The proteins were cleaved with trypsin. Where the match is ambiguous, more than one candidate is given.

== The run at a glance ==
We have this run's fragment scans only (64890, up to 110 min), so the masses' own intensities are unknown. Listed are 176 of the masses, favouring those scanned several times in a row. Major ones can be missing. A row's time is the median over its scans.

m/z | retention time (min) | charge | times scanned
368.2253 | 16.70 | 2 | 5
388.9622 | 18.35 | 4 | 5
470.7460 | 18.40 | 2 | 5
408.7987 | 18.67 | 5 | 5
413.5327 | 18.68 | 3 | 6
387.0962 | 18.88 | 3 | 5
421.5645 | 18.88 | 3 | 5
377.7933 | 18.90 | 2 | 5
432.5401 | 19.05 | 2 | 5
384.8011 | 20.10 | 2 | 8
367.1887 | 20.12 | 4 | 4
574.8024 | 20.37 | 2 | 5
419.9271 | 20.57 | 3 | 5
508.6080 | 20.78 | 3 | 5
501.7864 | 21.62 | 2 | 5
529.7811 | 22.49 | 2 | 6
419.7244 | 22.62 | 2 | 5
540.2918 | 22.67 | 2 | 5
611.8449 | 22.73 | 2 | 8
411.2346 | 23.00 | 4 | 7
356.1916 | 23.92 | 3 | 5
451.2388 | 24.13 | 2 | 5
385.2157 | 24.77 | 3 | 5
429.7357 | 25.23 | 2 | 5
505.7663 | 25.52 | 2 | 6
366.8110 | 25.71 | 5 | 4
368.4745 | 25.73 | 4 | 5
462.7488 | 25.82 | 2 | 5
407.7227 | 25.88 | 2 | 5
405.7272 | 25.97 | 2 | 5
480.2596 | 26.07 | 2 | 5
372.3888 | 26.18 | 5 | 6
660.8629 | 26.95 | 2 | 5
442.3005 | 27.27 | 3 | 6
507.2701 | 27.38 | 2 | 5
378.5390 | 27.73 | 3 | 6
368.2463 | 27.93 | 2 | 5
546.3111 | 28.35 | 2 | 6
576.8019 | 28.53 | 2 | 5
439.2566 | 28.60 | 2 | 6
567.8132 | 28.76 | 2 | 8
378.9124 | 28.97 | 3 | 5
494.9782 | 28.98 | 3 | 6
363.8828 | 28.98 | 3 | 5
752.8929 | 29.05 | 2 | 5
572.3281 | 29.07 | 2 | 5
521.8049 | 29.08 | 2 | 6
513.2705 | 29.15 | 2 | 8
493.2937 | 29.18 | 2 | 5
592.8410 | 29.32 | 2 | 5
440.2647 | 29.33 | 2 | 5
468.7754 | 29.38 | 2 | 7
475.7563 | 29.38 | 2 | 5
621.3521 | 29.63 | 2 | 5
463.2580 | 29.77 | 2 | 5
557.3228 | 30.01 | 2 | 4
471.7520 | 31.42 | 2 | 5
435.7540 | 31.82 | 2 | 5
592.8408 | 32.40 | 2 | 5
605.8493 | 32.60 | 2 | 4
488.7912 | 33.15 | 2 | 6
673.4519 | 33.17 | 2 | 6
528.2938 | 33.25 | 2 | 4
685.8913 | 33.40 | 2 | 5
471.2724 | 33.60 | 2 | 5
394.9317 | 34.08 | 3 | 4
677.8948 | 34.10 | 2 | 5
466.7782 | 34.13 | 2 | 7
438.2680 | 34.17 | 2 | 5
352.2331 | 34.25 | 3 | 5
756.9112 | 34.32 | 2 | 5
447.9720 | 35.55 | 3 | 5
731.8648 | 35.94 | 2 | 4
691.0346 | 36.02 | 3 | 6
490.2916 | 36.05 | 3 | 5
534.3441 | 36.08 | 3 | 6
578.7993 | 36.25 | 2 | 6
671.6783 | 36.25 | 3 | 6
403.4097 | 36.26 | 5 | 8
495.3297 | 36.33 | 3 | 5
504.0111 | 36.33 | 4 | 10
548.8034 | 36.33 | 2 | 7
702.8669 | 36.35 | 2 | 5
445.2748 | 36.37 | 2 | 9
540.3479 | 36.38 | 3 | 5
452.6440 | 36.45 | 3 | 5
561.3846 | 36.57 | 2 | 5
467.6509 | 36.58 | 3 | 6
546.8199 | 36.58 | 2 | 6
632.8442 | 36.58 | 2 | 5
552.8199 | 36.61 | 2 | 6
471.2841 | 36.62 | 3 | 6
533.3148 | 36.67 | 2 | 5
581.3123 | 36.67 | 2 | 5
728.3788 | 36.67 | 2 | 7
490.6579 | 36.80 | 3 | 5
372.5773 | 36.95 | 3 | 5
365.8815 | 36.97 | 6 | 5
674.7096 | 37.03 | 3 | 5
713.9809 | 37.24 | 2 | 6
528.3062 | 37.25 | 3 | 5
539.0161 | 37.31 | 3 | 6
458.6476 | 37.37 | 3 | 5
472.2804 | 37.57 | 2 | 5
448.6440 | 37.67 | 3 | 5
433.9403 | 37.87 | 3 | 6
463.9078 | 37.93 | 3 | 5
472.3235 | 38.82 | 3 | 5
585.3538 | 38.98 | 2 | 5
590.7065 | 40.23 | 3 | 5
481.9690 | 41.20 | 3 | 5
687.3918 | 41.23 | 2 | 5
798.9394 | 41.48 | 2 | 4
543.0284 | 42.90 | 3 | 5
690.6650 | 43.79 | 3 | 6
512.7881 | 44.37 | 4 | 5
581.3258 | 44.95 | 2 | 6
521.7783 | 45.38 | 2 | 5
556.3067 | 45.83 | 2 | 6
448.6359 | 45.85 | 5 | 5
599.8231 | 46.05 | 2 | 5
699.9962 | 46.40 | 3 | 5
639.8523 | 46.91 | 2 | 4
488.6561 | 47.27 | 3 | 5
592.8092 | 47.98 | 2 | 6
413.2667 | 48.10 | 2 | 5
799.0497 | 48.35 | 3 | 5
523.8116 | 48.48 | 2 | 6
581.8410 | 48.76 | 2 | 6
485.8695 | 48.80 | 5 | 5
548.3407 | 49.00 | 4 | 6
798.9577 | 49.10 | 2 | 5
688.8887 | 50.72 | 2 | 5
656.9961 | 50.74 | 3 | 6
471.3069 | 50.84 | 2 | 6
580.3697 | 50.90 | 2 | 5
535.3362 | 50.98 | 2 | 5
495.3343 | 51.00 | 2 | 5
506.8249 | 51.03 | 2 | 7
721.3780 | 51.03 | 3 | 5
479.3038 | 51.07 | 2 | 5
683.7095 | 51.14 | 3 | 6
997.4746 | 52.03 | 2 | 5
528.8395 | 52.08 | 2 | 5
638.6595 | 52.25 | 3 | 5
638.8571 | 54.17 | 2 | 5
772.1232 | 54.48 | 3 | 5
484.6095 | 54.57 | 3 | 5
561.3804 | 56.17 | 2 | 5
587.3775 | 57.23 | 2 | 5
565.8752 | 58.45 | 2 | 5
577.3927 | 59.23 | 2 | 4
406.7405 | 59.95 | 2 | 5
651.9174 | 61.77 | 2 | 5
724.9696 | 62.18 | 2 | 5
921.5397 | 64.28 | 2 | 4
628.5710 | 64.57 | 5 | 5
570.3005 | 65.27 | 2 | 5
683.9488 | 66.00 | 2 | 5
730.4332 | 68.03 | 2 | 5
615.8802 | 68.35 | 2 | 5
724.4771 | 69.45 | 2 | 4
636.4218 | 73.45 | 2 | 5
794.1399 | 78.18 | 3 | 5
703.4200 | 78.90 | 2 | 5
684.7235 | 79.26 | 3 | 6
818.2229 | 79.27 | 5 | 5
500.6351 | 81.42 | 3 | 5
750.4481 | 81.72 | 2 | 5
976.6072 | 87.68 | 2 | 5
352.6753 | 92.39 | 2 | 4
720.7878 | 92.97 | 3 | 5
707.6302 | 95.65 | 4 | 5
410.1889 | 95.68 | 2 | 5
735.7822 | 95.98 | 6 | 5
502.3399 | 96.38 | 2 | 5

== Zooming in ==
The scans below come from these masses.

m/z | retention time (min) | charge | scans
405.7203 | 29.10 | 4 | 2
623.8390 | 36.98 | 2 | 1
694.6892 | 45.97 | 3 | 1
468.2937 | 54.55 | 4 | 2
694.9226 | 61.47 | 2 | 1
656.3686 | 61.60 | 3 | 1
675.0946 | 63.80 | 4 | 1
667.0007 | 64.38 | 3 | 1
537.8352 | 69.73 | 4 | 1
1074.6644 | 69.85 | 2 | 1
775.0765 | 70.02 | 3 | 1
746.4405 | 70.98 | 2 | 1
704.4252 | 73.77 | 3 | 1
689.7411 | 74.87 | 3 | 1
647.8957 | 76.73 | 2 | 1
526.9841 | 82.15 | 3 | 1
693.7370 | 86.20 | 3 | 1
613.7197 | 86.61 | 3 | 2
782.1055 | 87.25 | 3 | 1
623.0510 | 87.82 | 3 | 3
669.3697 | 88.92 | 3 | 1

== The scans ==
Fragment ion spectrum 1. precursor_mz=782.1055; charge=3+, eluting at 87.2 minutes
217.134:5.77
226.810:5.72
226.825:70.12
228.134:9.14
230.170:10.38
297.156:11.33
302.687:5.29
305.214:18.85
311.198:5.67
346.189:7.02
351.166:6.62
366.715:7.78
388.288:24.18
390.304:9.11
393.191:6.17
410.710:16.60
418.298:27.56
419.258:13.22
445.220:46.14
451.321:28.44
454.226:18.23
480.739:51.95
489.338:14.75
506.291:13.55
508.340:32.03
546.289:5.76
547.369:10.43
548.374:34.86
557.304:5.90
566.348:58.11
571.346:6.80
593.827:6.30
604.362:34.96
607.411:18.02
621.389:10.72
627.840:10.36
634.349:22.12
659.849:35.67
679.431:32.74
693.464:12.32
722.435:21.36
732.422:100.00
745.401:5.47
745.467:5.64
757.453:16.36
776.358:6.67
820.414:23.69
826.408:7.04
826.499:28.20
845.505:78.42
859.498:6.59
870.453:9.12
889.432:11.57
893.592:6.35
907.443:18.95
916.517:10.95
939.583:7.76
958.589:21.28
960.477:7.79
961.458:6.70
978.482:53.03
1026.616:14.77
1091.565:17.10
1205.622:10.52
Annotation:
- y2+, 566.348
- y3+, 679.431
- y4+, 826.499
- y5+, 939.583
- y6+, 1026.616
- b1+, 419.258
- b2+, 506.291
- b3+, 634.349
- b5+, 820.414
- b6+, 907.443
- b7+, 978.482
- b8+, 1091.565
- b6-H2O+, 889.432
- b7-H2O+, 960.477
- b7-NH3+, 961.458
- internal FLK(tmtpro), 693.464
- whole tag, 305.214
Leading candidate: (tmtpro)-NSQGESALNLSLFLK(tmtpro)D 99%

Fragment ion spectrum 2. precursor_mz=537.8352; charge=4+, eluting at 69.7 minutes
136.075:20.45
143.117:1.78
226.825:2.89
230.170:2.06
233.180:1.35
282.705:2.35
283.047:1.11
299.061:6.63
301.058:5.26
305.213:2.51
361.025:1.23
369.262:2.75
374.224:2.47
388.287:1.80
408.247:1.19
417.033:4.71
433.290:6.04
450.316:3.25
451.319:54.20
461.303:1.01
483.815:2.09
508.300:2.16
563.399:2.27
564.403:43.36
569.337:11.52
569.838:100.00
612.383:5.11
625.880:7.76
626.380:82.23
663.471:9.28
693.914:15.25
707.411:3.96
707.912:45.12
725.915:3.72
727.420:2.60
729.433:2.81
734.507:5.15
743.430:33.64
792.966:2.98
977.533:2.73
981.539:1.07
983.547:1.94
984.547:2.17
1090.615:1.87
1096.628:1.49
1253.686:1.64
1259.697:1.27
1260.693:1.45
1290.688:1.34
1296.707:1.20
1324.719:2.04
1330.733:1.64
Annotation:
- y1+, 451.319
- y2+, 564.403
- y2++, 282.705
- y3+, 663.471
- y4+, 734.507
- b1++, 369.262
- b2++, 433.290
- b3++, 483.815
- b5++, 569.838
- b6++, 626.380
- b7++, 707.912
- b8++, 743.430
- b9++, 792.966
- imm. Y, 136.075
- whole tag, 305.213
Leading candidate: (tmtpro)-K(tmtpro)QTGDLYAVLK(tmtpro) 99%

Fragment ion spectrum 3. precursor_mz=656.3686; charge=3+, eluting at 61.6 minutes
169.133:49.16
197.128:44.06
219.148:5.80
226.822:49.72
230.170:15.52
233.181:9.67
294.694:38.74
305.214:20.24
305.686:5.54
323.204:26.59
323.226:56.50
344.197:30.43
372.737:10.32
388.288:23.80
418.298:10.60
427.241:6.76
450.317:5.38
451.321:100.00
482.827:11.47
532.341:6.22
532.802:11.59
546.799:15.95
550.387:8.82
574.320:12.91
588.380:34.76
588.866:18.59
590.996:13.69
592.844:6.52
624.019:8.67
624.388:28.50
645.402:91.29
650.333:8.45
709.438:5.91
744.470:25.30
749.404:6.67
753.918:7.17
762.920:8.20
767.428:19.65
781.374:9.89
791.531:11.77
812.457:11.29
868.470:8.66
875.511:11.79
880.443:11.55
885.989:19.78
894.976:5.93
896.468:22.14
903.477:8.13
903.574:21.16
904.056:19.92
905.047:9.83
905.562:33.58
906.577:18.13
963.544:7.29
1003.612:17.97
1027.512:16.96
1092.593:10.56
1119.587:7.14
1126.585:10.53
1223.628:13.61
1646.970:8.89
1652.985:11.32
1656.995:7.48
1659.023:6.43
Annotation:
- y1+, 451.321
- y2+, 588.380
- y2++, 294.694
- y3+, 645.402
- y3++, 323.204
- y4+, 744.470
- y4++, 372.737
- y5+, 875.511
- y7+, 1119.587
- b6+, 963.544
- b7+, 1092.593
- b8+, 1223.628
- whole tag, 305.214
Leading candidate: (tmtpro)-PVFVTDEMVGHK(tmtpro) 99%

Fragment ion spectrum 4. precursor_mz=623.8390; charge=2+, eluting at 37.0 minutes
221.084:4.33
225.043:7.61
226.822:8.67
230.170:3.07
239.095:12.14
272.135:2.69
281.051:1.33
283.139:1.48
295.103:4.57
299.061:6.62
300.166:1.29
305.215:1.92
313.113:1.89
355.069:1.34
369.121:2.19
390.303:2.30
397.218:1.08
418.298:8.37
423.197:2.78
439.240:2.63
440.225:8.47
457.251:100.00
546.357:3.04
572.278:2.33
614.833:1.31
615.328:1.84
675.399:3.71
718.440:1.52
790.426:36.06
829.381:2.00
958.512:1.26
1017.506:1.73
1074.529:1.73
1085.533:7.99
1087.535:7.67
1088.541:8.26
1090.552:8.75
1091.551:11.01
Annotation:
- y4+, 457.251
- y5+, 572.278
- y7+, 829.381
- b1+, 418.298
- b2+, 546.357
- b3+, 675.399
- b4+, 790.426
- b6+, 958.512
- y2-NH3+, 272.135
- y4-H2O+, 439.240
- y4-NH3+, 440.225
- a1+, 390.303
- precursor-H2O++, 614.833
- precursor-NH3++, 615.328
- internal PAN, 283.139
- whole tag, 305.215
Leading candidate: (tmtpro)-LQEDPANR 99%

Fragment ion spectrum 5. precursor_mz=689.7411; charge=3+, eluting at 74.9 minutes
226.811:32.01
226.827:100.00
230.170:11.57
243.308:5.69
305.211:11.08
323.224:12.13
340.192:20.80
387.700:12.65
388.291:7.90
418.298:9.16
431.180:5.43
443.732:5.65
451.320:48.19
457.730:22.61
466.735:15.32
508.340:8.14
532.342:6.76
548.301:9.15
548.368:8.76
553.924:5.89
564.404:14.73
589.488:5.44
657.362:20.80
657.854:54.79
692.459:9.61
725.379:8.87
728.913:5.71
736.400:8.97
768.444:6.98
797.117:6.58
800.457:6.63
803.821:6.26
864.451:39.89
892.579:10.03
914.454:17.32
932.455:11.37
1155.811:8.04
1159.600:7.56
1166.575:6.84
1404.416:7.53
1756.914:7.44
Annotation:
- y1+, 451.320
- y2+, 564.404
- y3+, 692.459
- y5+, 892.579
- y11++, 768.444
- b1+, 418.298
- b2+, 532.342
- b4+, 736.400
- b5+, 864.451
- b5-CH4SO+, 800.457
Leading candidate: (tmtpro)-LNM(ox)GQPTLSIQLK(tmtpro) 99%

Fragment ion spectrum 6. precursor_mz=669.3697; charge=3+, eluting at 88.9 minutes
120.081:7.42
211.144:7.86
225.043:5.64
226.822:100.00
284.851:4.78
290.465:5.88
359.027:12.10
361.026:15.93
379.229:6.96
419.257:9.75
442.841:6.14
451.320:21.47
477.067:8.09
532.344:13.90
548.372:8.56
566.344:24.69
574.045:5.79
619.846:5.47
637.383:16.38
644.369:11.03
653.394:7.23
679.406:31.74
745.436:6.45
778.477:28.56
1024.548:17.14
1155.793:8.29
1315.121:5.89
Annotation:
- y1+, 451.320
- y2+, 566.344
- y3+, 637.383
- b1+, 419.257
- b2+, 532.344
- b3+, 679.406
- b4+, 778.477
- b6+, 1024.548
- imm. F, 120.081
Leading candidate: (tmtpro)-NLFVMDLTMADK(tmtpro) 99%

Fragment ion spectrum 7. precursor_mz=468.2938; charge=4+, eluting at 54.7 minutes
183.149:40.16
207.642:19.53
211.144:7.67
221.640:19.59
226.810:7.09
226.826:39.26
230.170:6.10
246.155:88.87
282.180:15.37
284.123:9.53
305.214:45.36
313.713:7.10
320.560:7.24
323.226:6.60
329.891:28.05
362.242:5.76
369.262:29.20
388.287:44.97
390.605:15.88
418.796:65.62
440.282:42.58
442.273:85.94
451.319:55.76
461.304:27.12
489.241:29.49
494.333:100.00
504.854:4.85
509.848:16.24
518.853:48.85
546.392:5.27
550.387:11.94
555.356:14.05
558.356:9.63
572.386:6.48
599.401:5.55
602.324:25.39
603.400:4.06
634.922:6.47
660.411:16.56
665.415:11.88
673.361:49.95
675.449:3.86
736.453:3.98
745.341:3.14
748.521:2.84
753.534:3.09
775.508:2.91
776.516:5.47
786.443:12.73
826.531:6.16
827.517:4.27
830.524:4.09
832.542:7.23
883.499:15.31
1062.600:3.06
Annotation:
- y2+, 246.155
- y5+, 489.241
- y6+, 602.324
- y7+, 673.361
- y8+, 786.443
- y9+, 883.499
- b1+, 442.273
- b1++, 221.640
- b2+, 555.356
- b3++, 494.333
- b3+++, 329.891
- b4+++, 362.242
- b5++, 599.401
- b6++, 634.922
- internal PI-CO, 183.149
- internal PI, 211.144
- internal PIA, 282.180
- internal LK(tmtpro), 546.392
- whole tag, 305.214
Leading candidate: (tmtpro)-HLK(tmtpro)PIALAGDAR 99%

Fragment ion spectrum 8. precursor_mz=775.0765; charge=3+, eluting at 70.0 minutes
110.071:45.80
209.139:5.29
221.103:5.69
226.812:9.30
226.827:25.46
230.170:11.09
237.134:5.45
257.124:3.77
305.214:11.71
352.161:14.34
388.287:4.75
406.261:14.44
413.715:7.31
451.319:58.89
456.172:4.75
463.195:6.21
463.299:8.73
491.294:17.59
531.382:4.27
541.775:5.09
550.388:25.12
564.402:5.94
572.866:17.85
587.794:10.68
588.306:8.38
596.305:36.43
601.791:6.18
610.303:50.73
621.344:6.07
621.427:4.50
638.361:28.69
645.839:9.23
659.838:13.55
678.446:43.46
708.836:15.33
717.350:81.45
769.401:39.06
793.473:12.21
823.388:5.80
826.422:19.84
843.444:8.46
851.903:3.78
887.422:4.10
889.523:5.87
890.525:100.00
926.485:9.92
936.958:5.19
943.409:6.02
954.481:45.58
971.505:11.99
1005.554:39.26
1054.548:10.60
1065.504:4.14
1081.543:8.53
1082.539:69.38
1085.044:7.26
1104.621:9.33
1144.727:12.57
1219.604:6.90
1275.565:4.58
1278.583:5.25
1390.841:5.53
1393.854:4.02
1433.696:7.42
Annotation:
- y1+, 451.319
- y2+, 550.388
- y3+, 621.427
- y4+, 678.446
- y5+, 793.473
- y6+, 890.525
- y7+, 1005.554
- y8+, 1104.621
- y9++, 621.344
- b1+, 491.294
- b2+, 638.361
- b3+, 769.401
- b4+, 826.422
- b5+, 954.481
- b6+, 1082.539
- b7+, 1219.604
- b7++, 610.303
- b8++, 659.838
- b9+, 1433.696
- b9++, 717.350
- b11++, 823.388
- b12++, 851.903
- b13++, 887.422
- b14++, 936.958
- b7-NH3++, 601.791
- b9-NH3++, 708.836
- a1+, 463.299
- a5+, 926.485
- a6+, 1054.548
- internal HV-CO, 209.139
- internal HV, 237.134
- internal QQ, 257.124
- internal HVD, 352.161
- imm. H, 110.071
- whole tag, 305.214
Leading candidate: (tmtpro)-WFMGQQHVDPDGAVK(tmtpro) 99%

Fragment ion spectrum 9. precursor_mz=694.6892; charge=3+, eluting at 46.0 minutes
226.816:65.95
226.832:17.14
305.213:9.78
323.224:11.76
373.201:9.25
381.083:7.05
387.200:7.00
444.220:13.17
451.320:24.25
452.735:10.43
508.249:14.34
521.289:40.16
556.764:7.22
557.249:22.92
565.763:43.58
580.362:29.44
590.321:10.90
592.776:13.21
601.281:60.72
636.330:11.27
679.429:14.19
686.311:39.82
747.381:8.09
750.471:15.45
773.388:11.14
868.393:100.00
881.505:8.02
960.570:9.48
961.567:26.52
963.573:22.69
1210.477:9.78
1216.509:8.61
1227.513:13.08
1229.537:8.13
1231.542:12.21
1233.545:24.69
Annotation:
- y1+, 451.320
- y2+, 580.362
- y3+, 679.429
- y4+, 750.471
- y5+, 881.505
- b2+, 636.330
- b3+, 773.388
- b3++, 387.200
- b4++, 444.220
- b5++, 508.249
- b6++, 565.763
- b7++, 601.281
- b6-NH3++, 557.249
- whole tag, 305.213
Leading candidate: (tmtpro)-W(ox)EHNQDAMAVEK(tmtpro) 70%; alternatively another sequence or form 30%

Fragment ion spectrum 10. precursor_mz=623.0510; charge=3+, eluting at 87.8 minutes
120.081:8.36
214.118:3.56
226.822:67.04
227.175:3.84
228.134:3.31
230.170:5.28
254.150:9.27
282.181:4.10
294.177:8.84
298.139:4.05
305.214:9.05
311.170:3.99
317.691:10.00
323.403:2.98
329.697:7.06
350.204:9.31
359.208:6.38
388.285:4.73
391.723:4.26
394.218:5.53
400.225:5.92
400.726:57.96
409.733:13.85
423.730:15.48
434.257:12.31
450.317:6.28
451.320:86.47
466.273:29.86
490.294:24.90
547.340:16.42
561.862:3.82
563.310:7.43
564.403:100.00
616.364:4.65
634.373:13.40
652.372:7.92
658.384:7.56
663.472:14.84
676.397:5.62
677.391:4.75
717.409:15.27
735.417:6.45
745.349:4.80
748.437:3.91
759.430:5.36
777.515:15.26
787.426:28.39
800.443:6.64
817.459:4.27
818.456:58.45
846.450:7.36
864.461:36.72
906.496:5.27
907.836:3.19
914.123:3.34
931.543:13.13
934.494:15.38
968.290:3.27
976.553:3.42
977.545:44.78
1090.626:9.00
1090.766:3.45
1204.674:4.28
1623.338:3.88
Annotation:
- y1+, 451.320
- y2+, 564.403
- y3+, 663.472
- y4+, 777.515
- b1+, 434.257
- b2+, 547.340
- b3+, 634.373
- b4+, 735.417
- b5+, 864.461
- b6+, 977.545
- b7+, 1090.626
- b8+, 1204.674
- b3-H2O+, 616.364
- b4-H2O+, 717.409
- b5-H2O+, 846.450
- internal NV, 214.118
- internal LL, 227.175
- internal LN, 228.134
- whole tag, 305.214
Leading candidate: (tmtpro)-EISTT(fo)LLNVIK(tmtpro) 90%

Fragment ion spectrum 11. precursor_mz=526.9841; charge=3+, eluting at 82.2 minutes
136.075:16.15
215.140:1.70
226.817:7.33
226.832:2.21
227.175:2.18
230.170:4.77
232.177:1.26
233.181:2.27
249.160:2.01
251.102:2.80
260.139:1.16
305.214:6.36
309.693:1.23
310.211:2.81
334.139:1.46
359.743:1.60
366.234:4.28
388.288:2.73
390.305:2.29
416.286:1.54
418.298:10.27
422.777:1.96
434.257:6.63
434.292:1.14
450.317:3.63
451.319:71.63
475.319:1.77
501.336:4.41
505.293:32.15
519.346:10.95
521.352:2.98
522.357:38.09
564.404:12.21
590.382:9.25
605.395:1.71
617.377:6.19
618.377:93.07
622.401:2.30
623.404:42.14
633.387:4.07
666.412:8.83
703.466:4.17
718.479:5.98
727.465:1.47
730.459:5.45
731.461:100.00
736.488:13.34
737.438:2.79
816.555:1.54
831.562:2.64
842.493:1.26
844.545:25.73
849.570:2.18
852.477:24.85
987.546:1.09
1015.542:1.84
Annotation:
- y1+, 451.319
- y2+, 564.404
- y3+, 727.465
- y4+, 842.493
- b1+, 418.298
- b2+, 519.346
- b3+, 666.412
- b5+, 852.477
- b6+, 1015.542
- y1-NH3+, 434.292
- b2-H2O+, 501.336
- a1+, 390.305
- a6+, 987.546
- internal FAD, 334.139
- imm. Y, 136.075
- whole tag, 305.214
Leading candidate: (tmtpro)-ITFADYIK(tmtpro) 99%

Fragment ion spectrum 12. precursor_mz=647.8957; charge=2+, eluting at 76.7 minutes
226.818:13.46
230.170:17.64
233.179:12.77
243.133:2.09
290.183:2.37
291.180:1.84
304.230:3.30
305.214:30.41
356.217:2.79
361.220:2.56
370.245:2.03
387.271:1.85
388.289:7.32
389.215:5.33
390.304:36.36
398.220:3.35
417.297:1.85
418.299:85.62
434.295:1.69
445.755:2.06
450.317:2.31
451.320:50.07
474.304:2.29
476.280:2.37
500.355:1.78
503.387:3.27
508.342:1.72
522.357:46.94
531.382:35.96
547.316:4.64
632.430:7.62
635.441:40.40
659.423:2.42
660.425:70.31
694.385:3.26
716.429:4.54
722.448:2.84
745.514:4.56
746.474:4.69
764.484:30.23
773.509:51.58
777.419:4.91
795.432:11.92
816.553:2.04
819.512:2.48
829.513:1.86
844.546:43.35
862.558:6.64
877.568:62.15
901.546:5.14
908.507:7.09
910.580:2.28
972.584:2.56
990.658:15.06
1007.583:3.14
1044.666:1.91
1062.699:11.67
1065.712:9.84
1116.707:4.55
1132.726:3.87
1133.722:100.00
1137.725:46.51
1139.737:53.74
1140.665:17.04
Annotation:
- y3+, 387.271
- y4+, 500.355
- y7+, 819.512
- b2+, 476.280
- b3+, 547.316
- b4+, 694.385
- b5+, 795.432
- b6+, 908.507
- b7+, 1007.583
- y3-NH3+, 370.245
- b5-H2O+, 777.419
- whole tag, 305.214
Leading candidate: (tmtpro)-GNAFTLVLR 90%

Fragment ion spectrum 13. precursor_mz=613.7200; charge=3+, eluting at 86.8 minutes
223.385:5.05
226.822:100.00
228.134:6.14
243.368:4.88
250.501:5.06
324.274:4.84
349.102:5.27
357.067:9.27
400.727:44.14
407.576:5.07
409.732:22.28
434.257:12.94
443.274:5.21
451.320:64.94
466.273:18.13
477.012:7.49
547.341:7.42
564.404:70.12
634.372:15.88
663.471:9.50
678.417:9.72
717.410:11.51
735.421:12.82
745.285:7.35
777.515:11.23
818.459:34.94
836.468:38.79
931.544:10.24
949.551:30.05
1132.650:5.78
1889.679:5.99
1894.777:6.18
Against scan 10, the neutral mass is about 27.99 Da lighter. Shared peaks include that scan's b1+, b2+, b3+, b4+, y1+, y2+, y3+ and y4+. Shifted by that mass: scan 10's b5+ to 836.468, b6+ to 949.551.
Annotation:
- y1+, 451.320
- y2+, 564.404
- y3+, 663.471
- y4+, 777.515
- b1+, 434.257
- b2+, 547.341
- b3+, 634.372
- b4+, 735.421
- b5+, 836.468
- b6+, 949.551
- b4-H2O+, 717.410
- b5-H2O+, 818.459
- b6-H2O+, 931.544
- internal LN, 228.134
Leading candidate: (tmtpro)-EISTTLLNVIK(tmtpro) 99%

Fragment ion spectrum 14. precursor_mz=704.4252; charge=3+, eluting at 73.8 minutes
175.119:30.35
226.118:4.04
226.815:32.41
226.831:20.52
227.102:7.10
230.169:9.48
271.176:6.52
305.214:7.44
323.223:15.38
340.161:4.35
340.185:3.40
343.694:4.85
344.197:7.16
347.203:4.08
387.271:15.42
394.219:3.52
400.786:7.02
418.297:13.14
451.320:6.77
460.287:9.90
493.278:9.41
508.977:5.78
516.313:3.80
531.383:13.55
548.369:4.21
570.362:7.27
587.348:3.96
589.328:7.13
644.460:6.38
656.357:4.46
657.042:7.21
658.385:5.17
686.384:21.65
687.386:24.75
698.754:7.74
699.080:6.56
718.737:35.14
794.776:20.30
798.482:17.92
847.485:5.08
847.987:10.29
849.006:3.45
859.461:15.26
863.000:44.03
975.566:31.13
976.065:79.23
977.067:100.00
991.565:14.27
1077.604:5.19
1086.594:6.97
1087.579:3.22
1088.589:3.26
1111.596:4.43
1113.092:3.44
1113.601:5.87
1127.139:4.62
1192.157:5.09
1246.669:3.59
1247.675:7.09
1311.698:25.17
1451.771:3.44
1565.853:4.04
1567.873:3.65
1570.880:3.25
Annotation:
- y1+, 175.119
- y3+, 387.271
- y4+, 516.313
- y5+, 587.348
- y6+, 658.385
- y8+, 859.461
- y10+, 1086.594
- y12+, 1311.698
- y12++, 656.357
- y15++, 847.485
- b1+, 418.297
- b2+, 531.383
- b3+, 644.460
- b4++, 400.786
- b7++, 570.362
- b12++, 798.482
- b13++, 863.000
- y2-NH3+, 271.176
- precursor-NH3+++, 698.754
- internal PQN, 340.161
- whole tag, 305.214
- y15++ isotope, 847.987
Leading candidate: (tmtpro)-ILLRPQNISNAAEVIR 99%

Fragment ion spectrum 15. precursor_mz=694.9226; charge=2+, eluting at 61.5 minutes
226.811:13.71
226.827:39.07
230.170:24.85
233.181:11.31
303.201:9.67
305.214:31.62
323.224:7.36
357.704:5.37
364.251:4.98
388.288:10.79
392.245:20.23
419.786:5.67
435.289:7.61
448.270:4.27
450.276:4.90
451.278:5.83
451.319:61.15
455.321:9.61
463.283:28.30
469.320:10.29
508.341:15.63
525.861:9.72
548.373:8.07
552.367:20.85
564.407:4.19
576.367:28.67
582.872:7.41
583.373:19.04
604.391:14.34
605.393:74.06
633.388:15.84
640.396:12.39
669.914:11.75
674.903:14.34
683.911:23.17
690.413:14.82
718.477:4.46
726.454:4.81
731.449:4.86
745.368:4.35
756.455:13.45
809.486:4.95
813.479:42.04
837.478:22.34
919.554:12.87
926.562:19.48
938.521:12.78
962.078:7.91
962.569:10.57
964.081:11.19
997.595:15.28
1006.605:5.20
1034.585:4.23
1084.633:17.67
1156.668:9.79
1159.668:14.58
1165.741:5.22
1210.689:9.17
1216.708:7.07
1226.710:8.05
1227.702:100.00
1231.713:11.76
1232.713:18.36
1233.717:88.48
Annotation:
- y1+, 451.319
- y2+, 552.367
- y4+, 756.455
- y5+, 813.479
- y6+, 926.562
- y7+, 997.595
- b1+, 392.245
- b2+, 463.283
- b3+, 576.367
- b4+, 633.388
- b5+, 690.413
- b6+, 837.478
- b7+, 938.521
- a1+, 364.251
- a2+, 435.289
- a3+, 548.373
- a6+, 809.486
- whole tag, 305.214
Leading candidate: (tmtpro)-SALGGFTK(tmtpro) 99%
Probable co-eluting peptide: (tmtpro)-K(tmtpro)TVLDGGSLPGK(tmtpro) [z=3] - y2+ 508.341, y3+ 605.393, y4+ 718.477, y7+ 919.554, y8+ 1034.585, b5+ 1165.741

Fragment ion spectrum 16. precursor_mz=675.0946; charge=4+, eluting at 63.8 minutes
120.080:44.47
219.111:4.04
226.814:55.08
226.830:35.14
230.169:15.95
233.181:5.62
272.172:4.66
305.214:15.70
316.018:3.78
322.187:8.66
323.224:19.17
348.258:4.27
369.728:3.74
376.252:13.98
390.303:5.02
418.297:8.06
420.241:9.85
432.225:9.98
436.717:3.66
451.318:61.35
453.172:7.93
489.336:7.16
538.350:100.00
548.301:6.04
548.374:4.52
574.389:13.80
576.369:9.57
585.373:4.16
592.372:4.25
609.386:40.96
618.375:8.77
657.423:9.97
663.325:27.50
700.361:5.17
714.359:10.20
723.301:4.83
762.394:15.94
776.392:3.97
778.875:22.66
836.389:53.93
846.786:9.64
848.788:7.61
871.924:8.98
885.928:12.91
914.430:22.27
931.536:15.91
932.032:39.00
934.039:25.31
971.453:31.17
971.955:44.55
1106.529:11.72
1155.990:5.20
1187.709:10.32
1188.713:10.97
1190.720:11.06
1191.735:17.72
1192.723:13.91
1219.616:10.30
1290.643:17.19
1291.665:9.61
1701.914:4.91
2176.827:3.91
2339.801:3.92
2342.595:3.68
Annotation:
- y1+, 451.318
- y2+, 538.350
- y3+, 609.386
- b1+, 420.241
- b2+, 548.301
- b3+, 663.325
- b4+, 762.394
- b7+, 1106.529
- b8+, 1219.616
- b9+, 1290.643
- b10++, 714.359
- b11++, 778.875
- b12++, 836.389
- b13++, 885.928
- b14++, 914.430
- b15++, 971.453
- y4-H2O++, 369.728
- internal FA, 219.111
- internal IAH, 322.187
- internal AHED, 453.172
- imm. F, 120.080
- whole tag, 305.214
- b15++ isotope, 971.955
Leading candidate: (tmtpro)-DQDVTDQIAHEDVGNFASK(tmtpro) 99%

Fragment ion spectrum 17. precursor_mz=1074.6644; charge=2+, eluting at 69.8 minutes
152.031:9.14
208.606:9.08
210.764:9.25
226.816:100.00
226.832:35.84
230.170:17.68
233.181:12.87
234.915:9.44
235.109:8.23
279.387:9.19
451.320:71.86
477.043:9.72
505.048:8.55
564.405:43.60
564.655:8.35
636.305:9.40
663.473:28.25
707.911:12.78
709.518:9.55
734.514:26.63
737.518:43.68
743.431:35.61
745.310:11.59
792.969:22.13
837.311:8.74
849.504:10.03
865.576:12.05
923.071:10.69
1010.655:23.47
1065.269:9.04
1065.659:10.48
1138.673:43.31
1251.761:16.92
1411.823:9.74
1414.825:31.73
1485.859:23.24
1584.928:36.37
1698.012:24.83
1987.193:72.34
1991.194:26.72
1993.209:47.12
The same neutral mass as scan 2, at another charge and at about the same time. The peaks in common include scan 2's b7++, b8++, b9++, y1+, y2+, y3+ and y4+.
Annotation:
- y1+, 451.320
- y2+, 564.405
- y3+, 663.473
- y4+, 734.514
- y6+, 1010.655
- y10+, 1411.823
- b1+, 737.518
- b2+, 865.576
- b5+, 1138.673
- b6+, 1251.761
- b7+, 1414.825
- b7++, 707.911
- b8+, 1485.859
- b8++, 743.431
- b9+, 1584.928
- b9++, 792.969
- b10+, 1698.012
- b10++, 849.504
- a1+, 709.518
- precursor-H2O++, 1065.659
- internal YA, 235.109
Leading candidate: (tmtpro)-K(tmtpro)QTGDLYAVLK(tmtpro) 99%

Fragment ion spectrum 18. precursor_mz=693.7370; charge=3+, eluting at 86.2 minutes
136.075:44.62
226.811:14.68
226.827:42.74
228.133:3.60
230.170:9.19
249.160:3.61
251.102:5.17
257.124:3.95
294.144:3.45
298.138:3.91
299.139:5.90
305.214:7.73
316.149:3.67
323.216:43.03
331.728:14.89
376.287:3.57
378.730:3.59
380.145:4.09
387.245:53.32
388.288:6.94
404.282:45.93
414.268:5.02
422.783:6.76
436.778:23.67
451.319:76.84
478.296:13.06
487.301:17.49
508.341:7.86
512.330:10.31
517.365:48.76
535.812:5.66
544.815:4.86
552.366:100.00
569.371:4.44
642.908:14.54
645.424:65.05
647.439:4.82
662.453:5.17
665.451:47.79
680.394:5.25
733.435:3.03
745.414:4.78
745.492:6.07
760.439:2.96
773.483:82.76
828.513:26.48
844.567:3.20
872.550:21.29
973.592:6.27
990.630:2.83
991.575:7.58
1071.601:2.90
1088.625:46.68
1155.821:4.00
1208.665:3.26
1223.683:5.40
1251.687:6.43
Annotation:
- y1+, 451.319
- y2+, 552.366
- y3+, 665.451
- y4+, 828.513
- y5+, 991.575
- b1+, 404.282
- b2+, 517.365
- b3+, 645.424
- b4+, 773.483
- b5+, 872.550
- b6+, 973.592
- b7+, 1088.625
- b8+, 1251.687
- y3-H2O+, 647.439
- b7-NH3+, 1071.601
- a1+, 376.287
- a4+, 745.492
- internal QV, 228.133
- internal QQ, 257.124
- internal VTD-H2O, 298.138
- internal VTD, 316.149
- internal TDY, 380.145
- imm. Y, 136.075
- whole tag, 305.214
Leading candidate: (tmtpro)-VLQQVTDYYLTK(tmtpro) 99%

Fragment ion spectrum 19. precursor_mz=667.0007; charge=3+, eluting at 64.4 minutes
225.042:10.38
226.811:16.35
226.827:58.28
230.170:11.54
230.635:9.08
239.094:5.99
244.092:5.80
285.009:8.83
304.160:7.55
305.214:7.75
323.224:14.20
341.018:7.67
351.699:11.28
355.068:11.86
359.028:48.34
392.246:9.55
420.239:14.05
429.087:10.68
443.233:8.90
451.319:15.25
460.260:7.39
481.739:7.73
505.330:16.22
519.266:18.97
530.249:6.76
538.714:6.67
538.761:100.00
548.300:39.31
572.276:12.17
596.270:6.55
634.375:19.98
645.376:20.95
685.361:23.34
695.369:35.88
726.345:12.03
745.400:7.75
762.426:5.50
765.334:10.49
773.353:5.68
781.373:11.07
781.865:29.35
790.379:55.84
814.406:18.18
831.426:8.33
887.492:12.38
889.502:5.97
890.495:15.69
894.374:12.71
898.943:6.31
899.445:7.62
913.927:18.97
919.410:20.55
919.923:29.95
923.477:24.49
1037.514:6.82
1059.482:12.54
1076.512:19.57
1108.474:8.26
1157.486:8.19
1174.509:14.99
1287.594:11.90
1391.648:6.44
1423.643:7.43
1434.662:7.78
Annotation:
- y2+, 304.160
- y3+, 460.260
- y3++, 230.635
- y5++, 351.699
- y6+, 831.426
- y7++, 481.739
- y8+, 1076.512
- y8++, 538.761
- y9++, 596.270
- y11++, 726.345
- y12++, 790.379
- b1+, 420.239
- b2+, 548.300
- b3+, 695.369
- b5+, 923.477
- b6+, 1037.514
- y3-NH3+, 443.233
- y4-NH3+, 572.276
- y5-NH3+, 685.361
- y6-NH3+, 814.406
- y8-NH3+, 1059.482
- y8-NH3++, 530.249
- y9-NH3+, 1174.509
- y10-NH3+, 1287.594
- y11-NH3+, 1434.662
- y12-H2O++, 781.373
- y12-NH3++, 781.865
- a1+, 392.246
- whole tag, 305.214
Leading candidate: (tmtpro)-DQFLDNMELERER 99%

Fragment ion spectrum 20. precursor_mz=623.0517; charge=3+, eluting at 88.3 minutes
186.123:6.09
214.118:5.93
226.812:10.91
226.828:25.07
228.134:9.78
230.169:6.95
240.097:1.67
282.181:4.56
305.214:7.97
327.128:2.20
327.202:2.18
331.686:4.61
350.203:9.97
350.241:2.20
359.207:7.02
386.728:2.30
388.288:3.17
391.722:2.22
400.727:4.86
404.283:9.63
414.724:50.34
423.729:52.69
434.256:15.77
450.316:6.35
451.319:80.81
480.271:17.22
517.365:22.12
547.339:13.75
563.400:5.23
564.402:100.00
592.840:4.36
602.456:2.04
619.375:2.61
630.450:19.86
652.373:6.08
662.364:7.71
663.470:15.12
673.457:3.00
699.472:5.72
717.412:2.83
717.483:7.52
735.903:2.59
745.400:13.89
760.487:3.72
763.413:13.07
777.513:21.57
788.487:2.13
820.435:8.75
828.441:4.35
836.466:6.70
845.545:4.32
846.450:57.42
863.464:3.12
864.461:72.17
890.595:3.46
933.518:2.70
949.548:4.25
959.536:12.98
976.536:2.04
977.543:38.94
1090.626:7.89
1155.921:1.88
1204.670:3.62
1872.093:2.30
Same precursor as scan 10. A modification may sit on another residue here, which would move the fragments between the two sites. Shared peaks include scan 10's b5+, b6+, b7+, b8+, y1+, y2+, y3+ and y4+.
Annotation:
- y1+, 451.319
- y2+, 564.402
- y3+, 663.470
- y4+, 777.513
- y5+, 890.595
- b1+, 434.256
- b2+, 547.339
- b3+, 662.364
- b4+, 763.413
- b5+, 864.461
- b6+, 977.543
- b7+, 1090.626
- b8+, 1204.670
- y4-NH3+, 760.487
- b4-H2O+, 745.400
- b5-H2O+, 846.450
- b6-H2O+, 959.536
- a5+, 836.466
- a6+, 949.548
- internal NV-CO, 186.123
- internal NV, 214.118
- internal LN, 228.134
- internal LNV, 327.202
- whole tag, 305.214
Leading candidate: (tmtpro)-EIS(fo)TTLLNVIK(tmtpro) 90%

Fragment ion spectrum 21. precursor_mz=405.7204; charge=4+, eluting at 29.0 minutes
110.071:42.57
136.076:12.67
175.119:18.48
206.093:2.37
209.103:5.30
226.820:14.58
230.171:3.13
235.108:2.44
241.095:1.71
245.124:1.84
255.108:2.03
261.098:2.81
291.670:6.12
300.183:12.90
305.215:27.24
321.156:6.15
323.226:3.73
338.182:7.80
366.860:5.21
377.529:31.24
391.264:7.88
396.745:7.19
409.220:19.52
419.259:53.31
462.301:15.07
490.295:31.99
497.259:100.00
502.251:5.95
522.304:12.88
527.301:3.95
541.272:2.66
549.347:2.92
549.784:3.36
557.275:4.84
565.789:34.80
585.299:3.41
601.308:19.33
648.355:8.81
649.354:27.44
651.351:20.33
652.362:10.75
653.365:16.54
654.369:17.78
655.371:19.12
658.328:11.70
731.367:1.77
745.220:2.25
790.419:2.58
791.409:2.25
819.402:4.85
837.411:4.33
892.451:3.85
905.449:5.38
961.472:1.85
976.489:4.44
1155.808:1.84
Annotation:
- y1+, 175.119
- y2+, 338.182
- y3+, 409.220
- y4+, 522.304
- y5+, 651.351
- y8++, 497.259
- y9++, 565.789
- y9+++, 377.529
- y10++, 601.308
- b1+, 419.259
- b2+, 490.295
- b7++, 549.784
- b7+++, 366.860
- y2-NH3+, 321.156
- y6-NH3+, 790.419
- y7-NH3+, 905.449
- y8-NH3+, 976.489
- y9-NH3++, 557.275
- b7-NH3++, 541.272
- a1+, 391.264
- a2+, 462.301
- internal AH, 209.103
- internal AY, 235.108
- imm. H, 110.071
- imm. Y, 136.076
- whole tag, 305.215
Leading candidate: (tmtpro)-NAHADREIAYR 99%

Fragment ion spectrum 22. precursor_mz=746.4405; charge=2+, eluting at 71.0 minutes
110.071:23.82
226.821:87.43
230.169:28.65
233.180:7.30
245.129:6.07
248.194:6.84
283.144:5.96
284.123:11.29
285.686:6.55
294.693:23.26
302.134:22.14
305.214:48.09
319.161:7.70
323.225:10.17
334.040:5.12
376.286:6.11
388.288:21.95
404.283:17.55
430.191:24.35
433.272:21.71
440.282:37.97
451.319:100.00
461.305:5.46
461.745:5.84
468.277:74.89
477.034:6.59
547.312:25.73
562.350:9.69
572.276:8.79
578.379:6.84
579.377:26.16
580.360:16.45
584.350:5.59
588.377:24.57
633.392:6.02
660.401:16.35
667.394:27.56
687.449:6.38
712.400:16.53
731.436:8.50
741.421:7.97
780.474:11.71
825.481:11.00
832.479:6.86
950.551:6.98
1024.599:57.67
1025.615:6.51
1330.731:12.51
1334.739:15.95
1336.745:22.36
Annotation:
- y1+, 451.319
- y2+, 580.360
- y3+, 667.394
- y4+, 780.474
- y6+, 1024.599
- b1+, 468.277
- b3+, 712.400
- b4+, 825.481
- y2-H2O+, 562.350
- a1+, 440.282
- whole tag, 305.214
Leading candidate: (tmtpro)-YPFISEK(tmtpro) 98%

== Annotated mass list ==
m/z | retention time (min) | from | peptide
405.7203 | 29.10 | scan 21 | (tmtpro)-NAHADREIAYR
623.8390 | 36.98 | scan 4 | (tmtpro)-LQEDPANR
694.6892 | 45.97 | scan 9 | (tmtpro)-W(ox)EHNQDAMAVEK(tmtpro) (uncertain)
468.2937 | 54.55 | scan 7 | (tmtpro)-HLK(tmtpro)PIALAGDAR
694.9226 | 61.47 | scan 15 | (tmtpro)-SALGGFTK(tmtpro)
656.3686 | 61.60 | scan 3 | (tmtpro)-PVFVTDEMVGHK(tmtpro)
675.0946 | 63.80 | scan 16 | (tmtpro)-DQDVTDQIAHEDVGNFASK(tmtpro)
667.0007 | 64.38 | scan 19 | (tmtpro)-DQFLDNMELERER
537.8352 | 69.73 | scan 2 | (tmtpro)-K(tmtpro)QTGDLYAVLK(tmtpro)
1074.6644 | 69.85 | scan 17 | (tmtpro)-K(tmtpro)QTGDLYAVLK(tmtpro)
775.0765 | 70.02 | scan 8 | (tmtpro)-WFMGQQHVDPDGAVK(tmtpro)
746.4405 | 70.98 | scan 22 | (tmtpro)-YPFISEK(tmtpro)
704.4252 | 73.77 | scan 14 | (tmtpro)-ILLRPQNISNAAEVIR
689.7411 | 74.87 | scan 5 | (tmtpro)-LNM(ox)GQPTLSIQLK(tmtpro)
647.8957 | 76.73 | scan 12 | (tmtpro)-GNAFTLVLR
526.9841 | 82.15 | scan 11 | (tmtpro)-ITFADYIK(tmtpro)
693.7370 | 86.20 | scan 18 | (tmtpro)-VLQQVTDYYLTK(tmtpro)
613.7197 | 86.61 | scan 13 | (tmtpro)-EISTTLLNVIK(tmtpro)
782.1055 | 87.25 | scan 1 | (tmtpro)-NSQGESALNLSLFLK(tmtpro)D
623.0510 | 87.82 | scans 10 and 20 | (tmtpro)-EISTT(fo)LLNVIK(tmtpro)
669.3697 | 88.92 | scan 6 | (tmtpro)-NLFVMDLTMADK(tmtpro)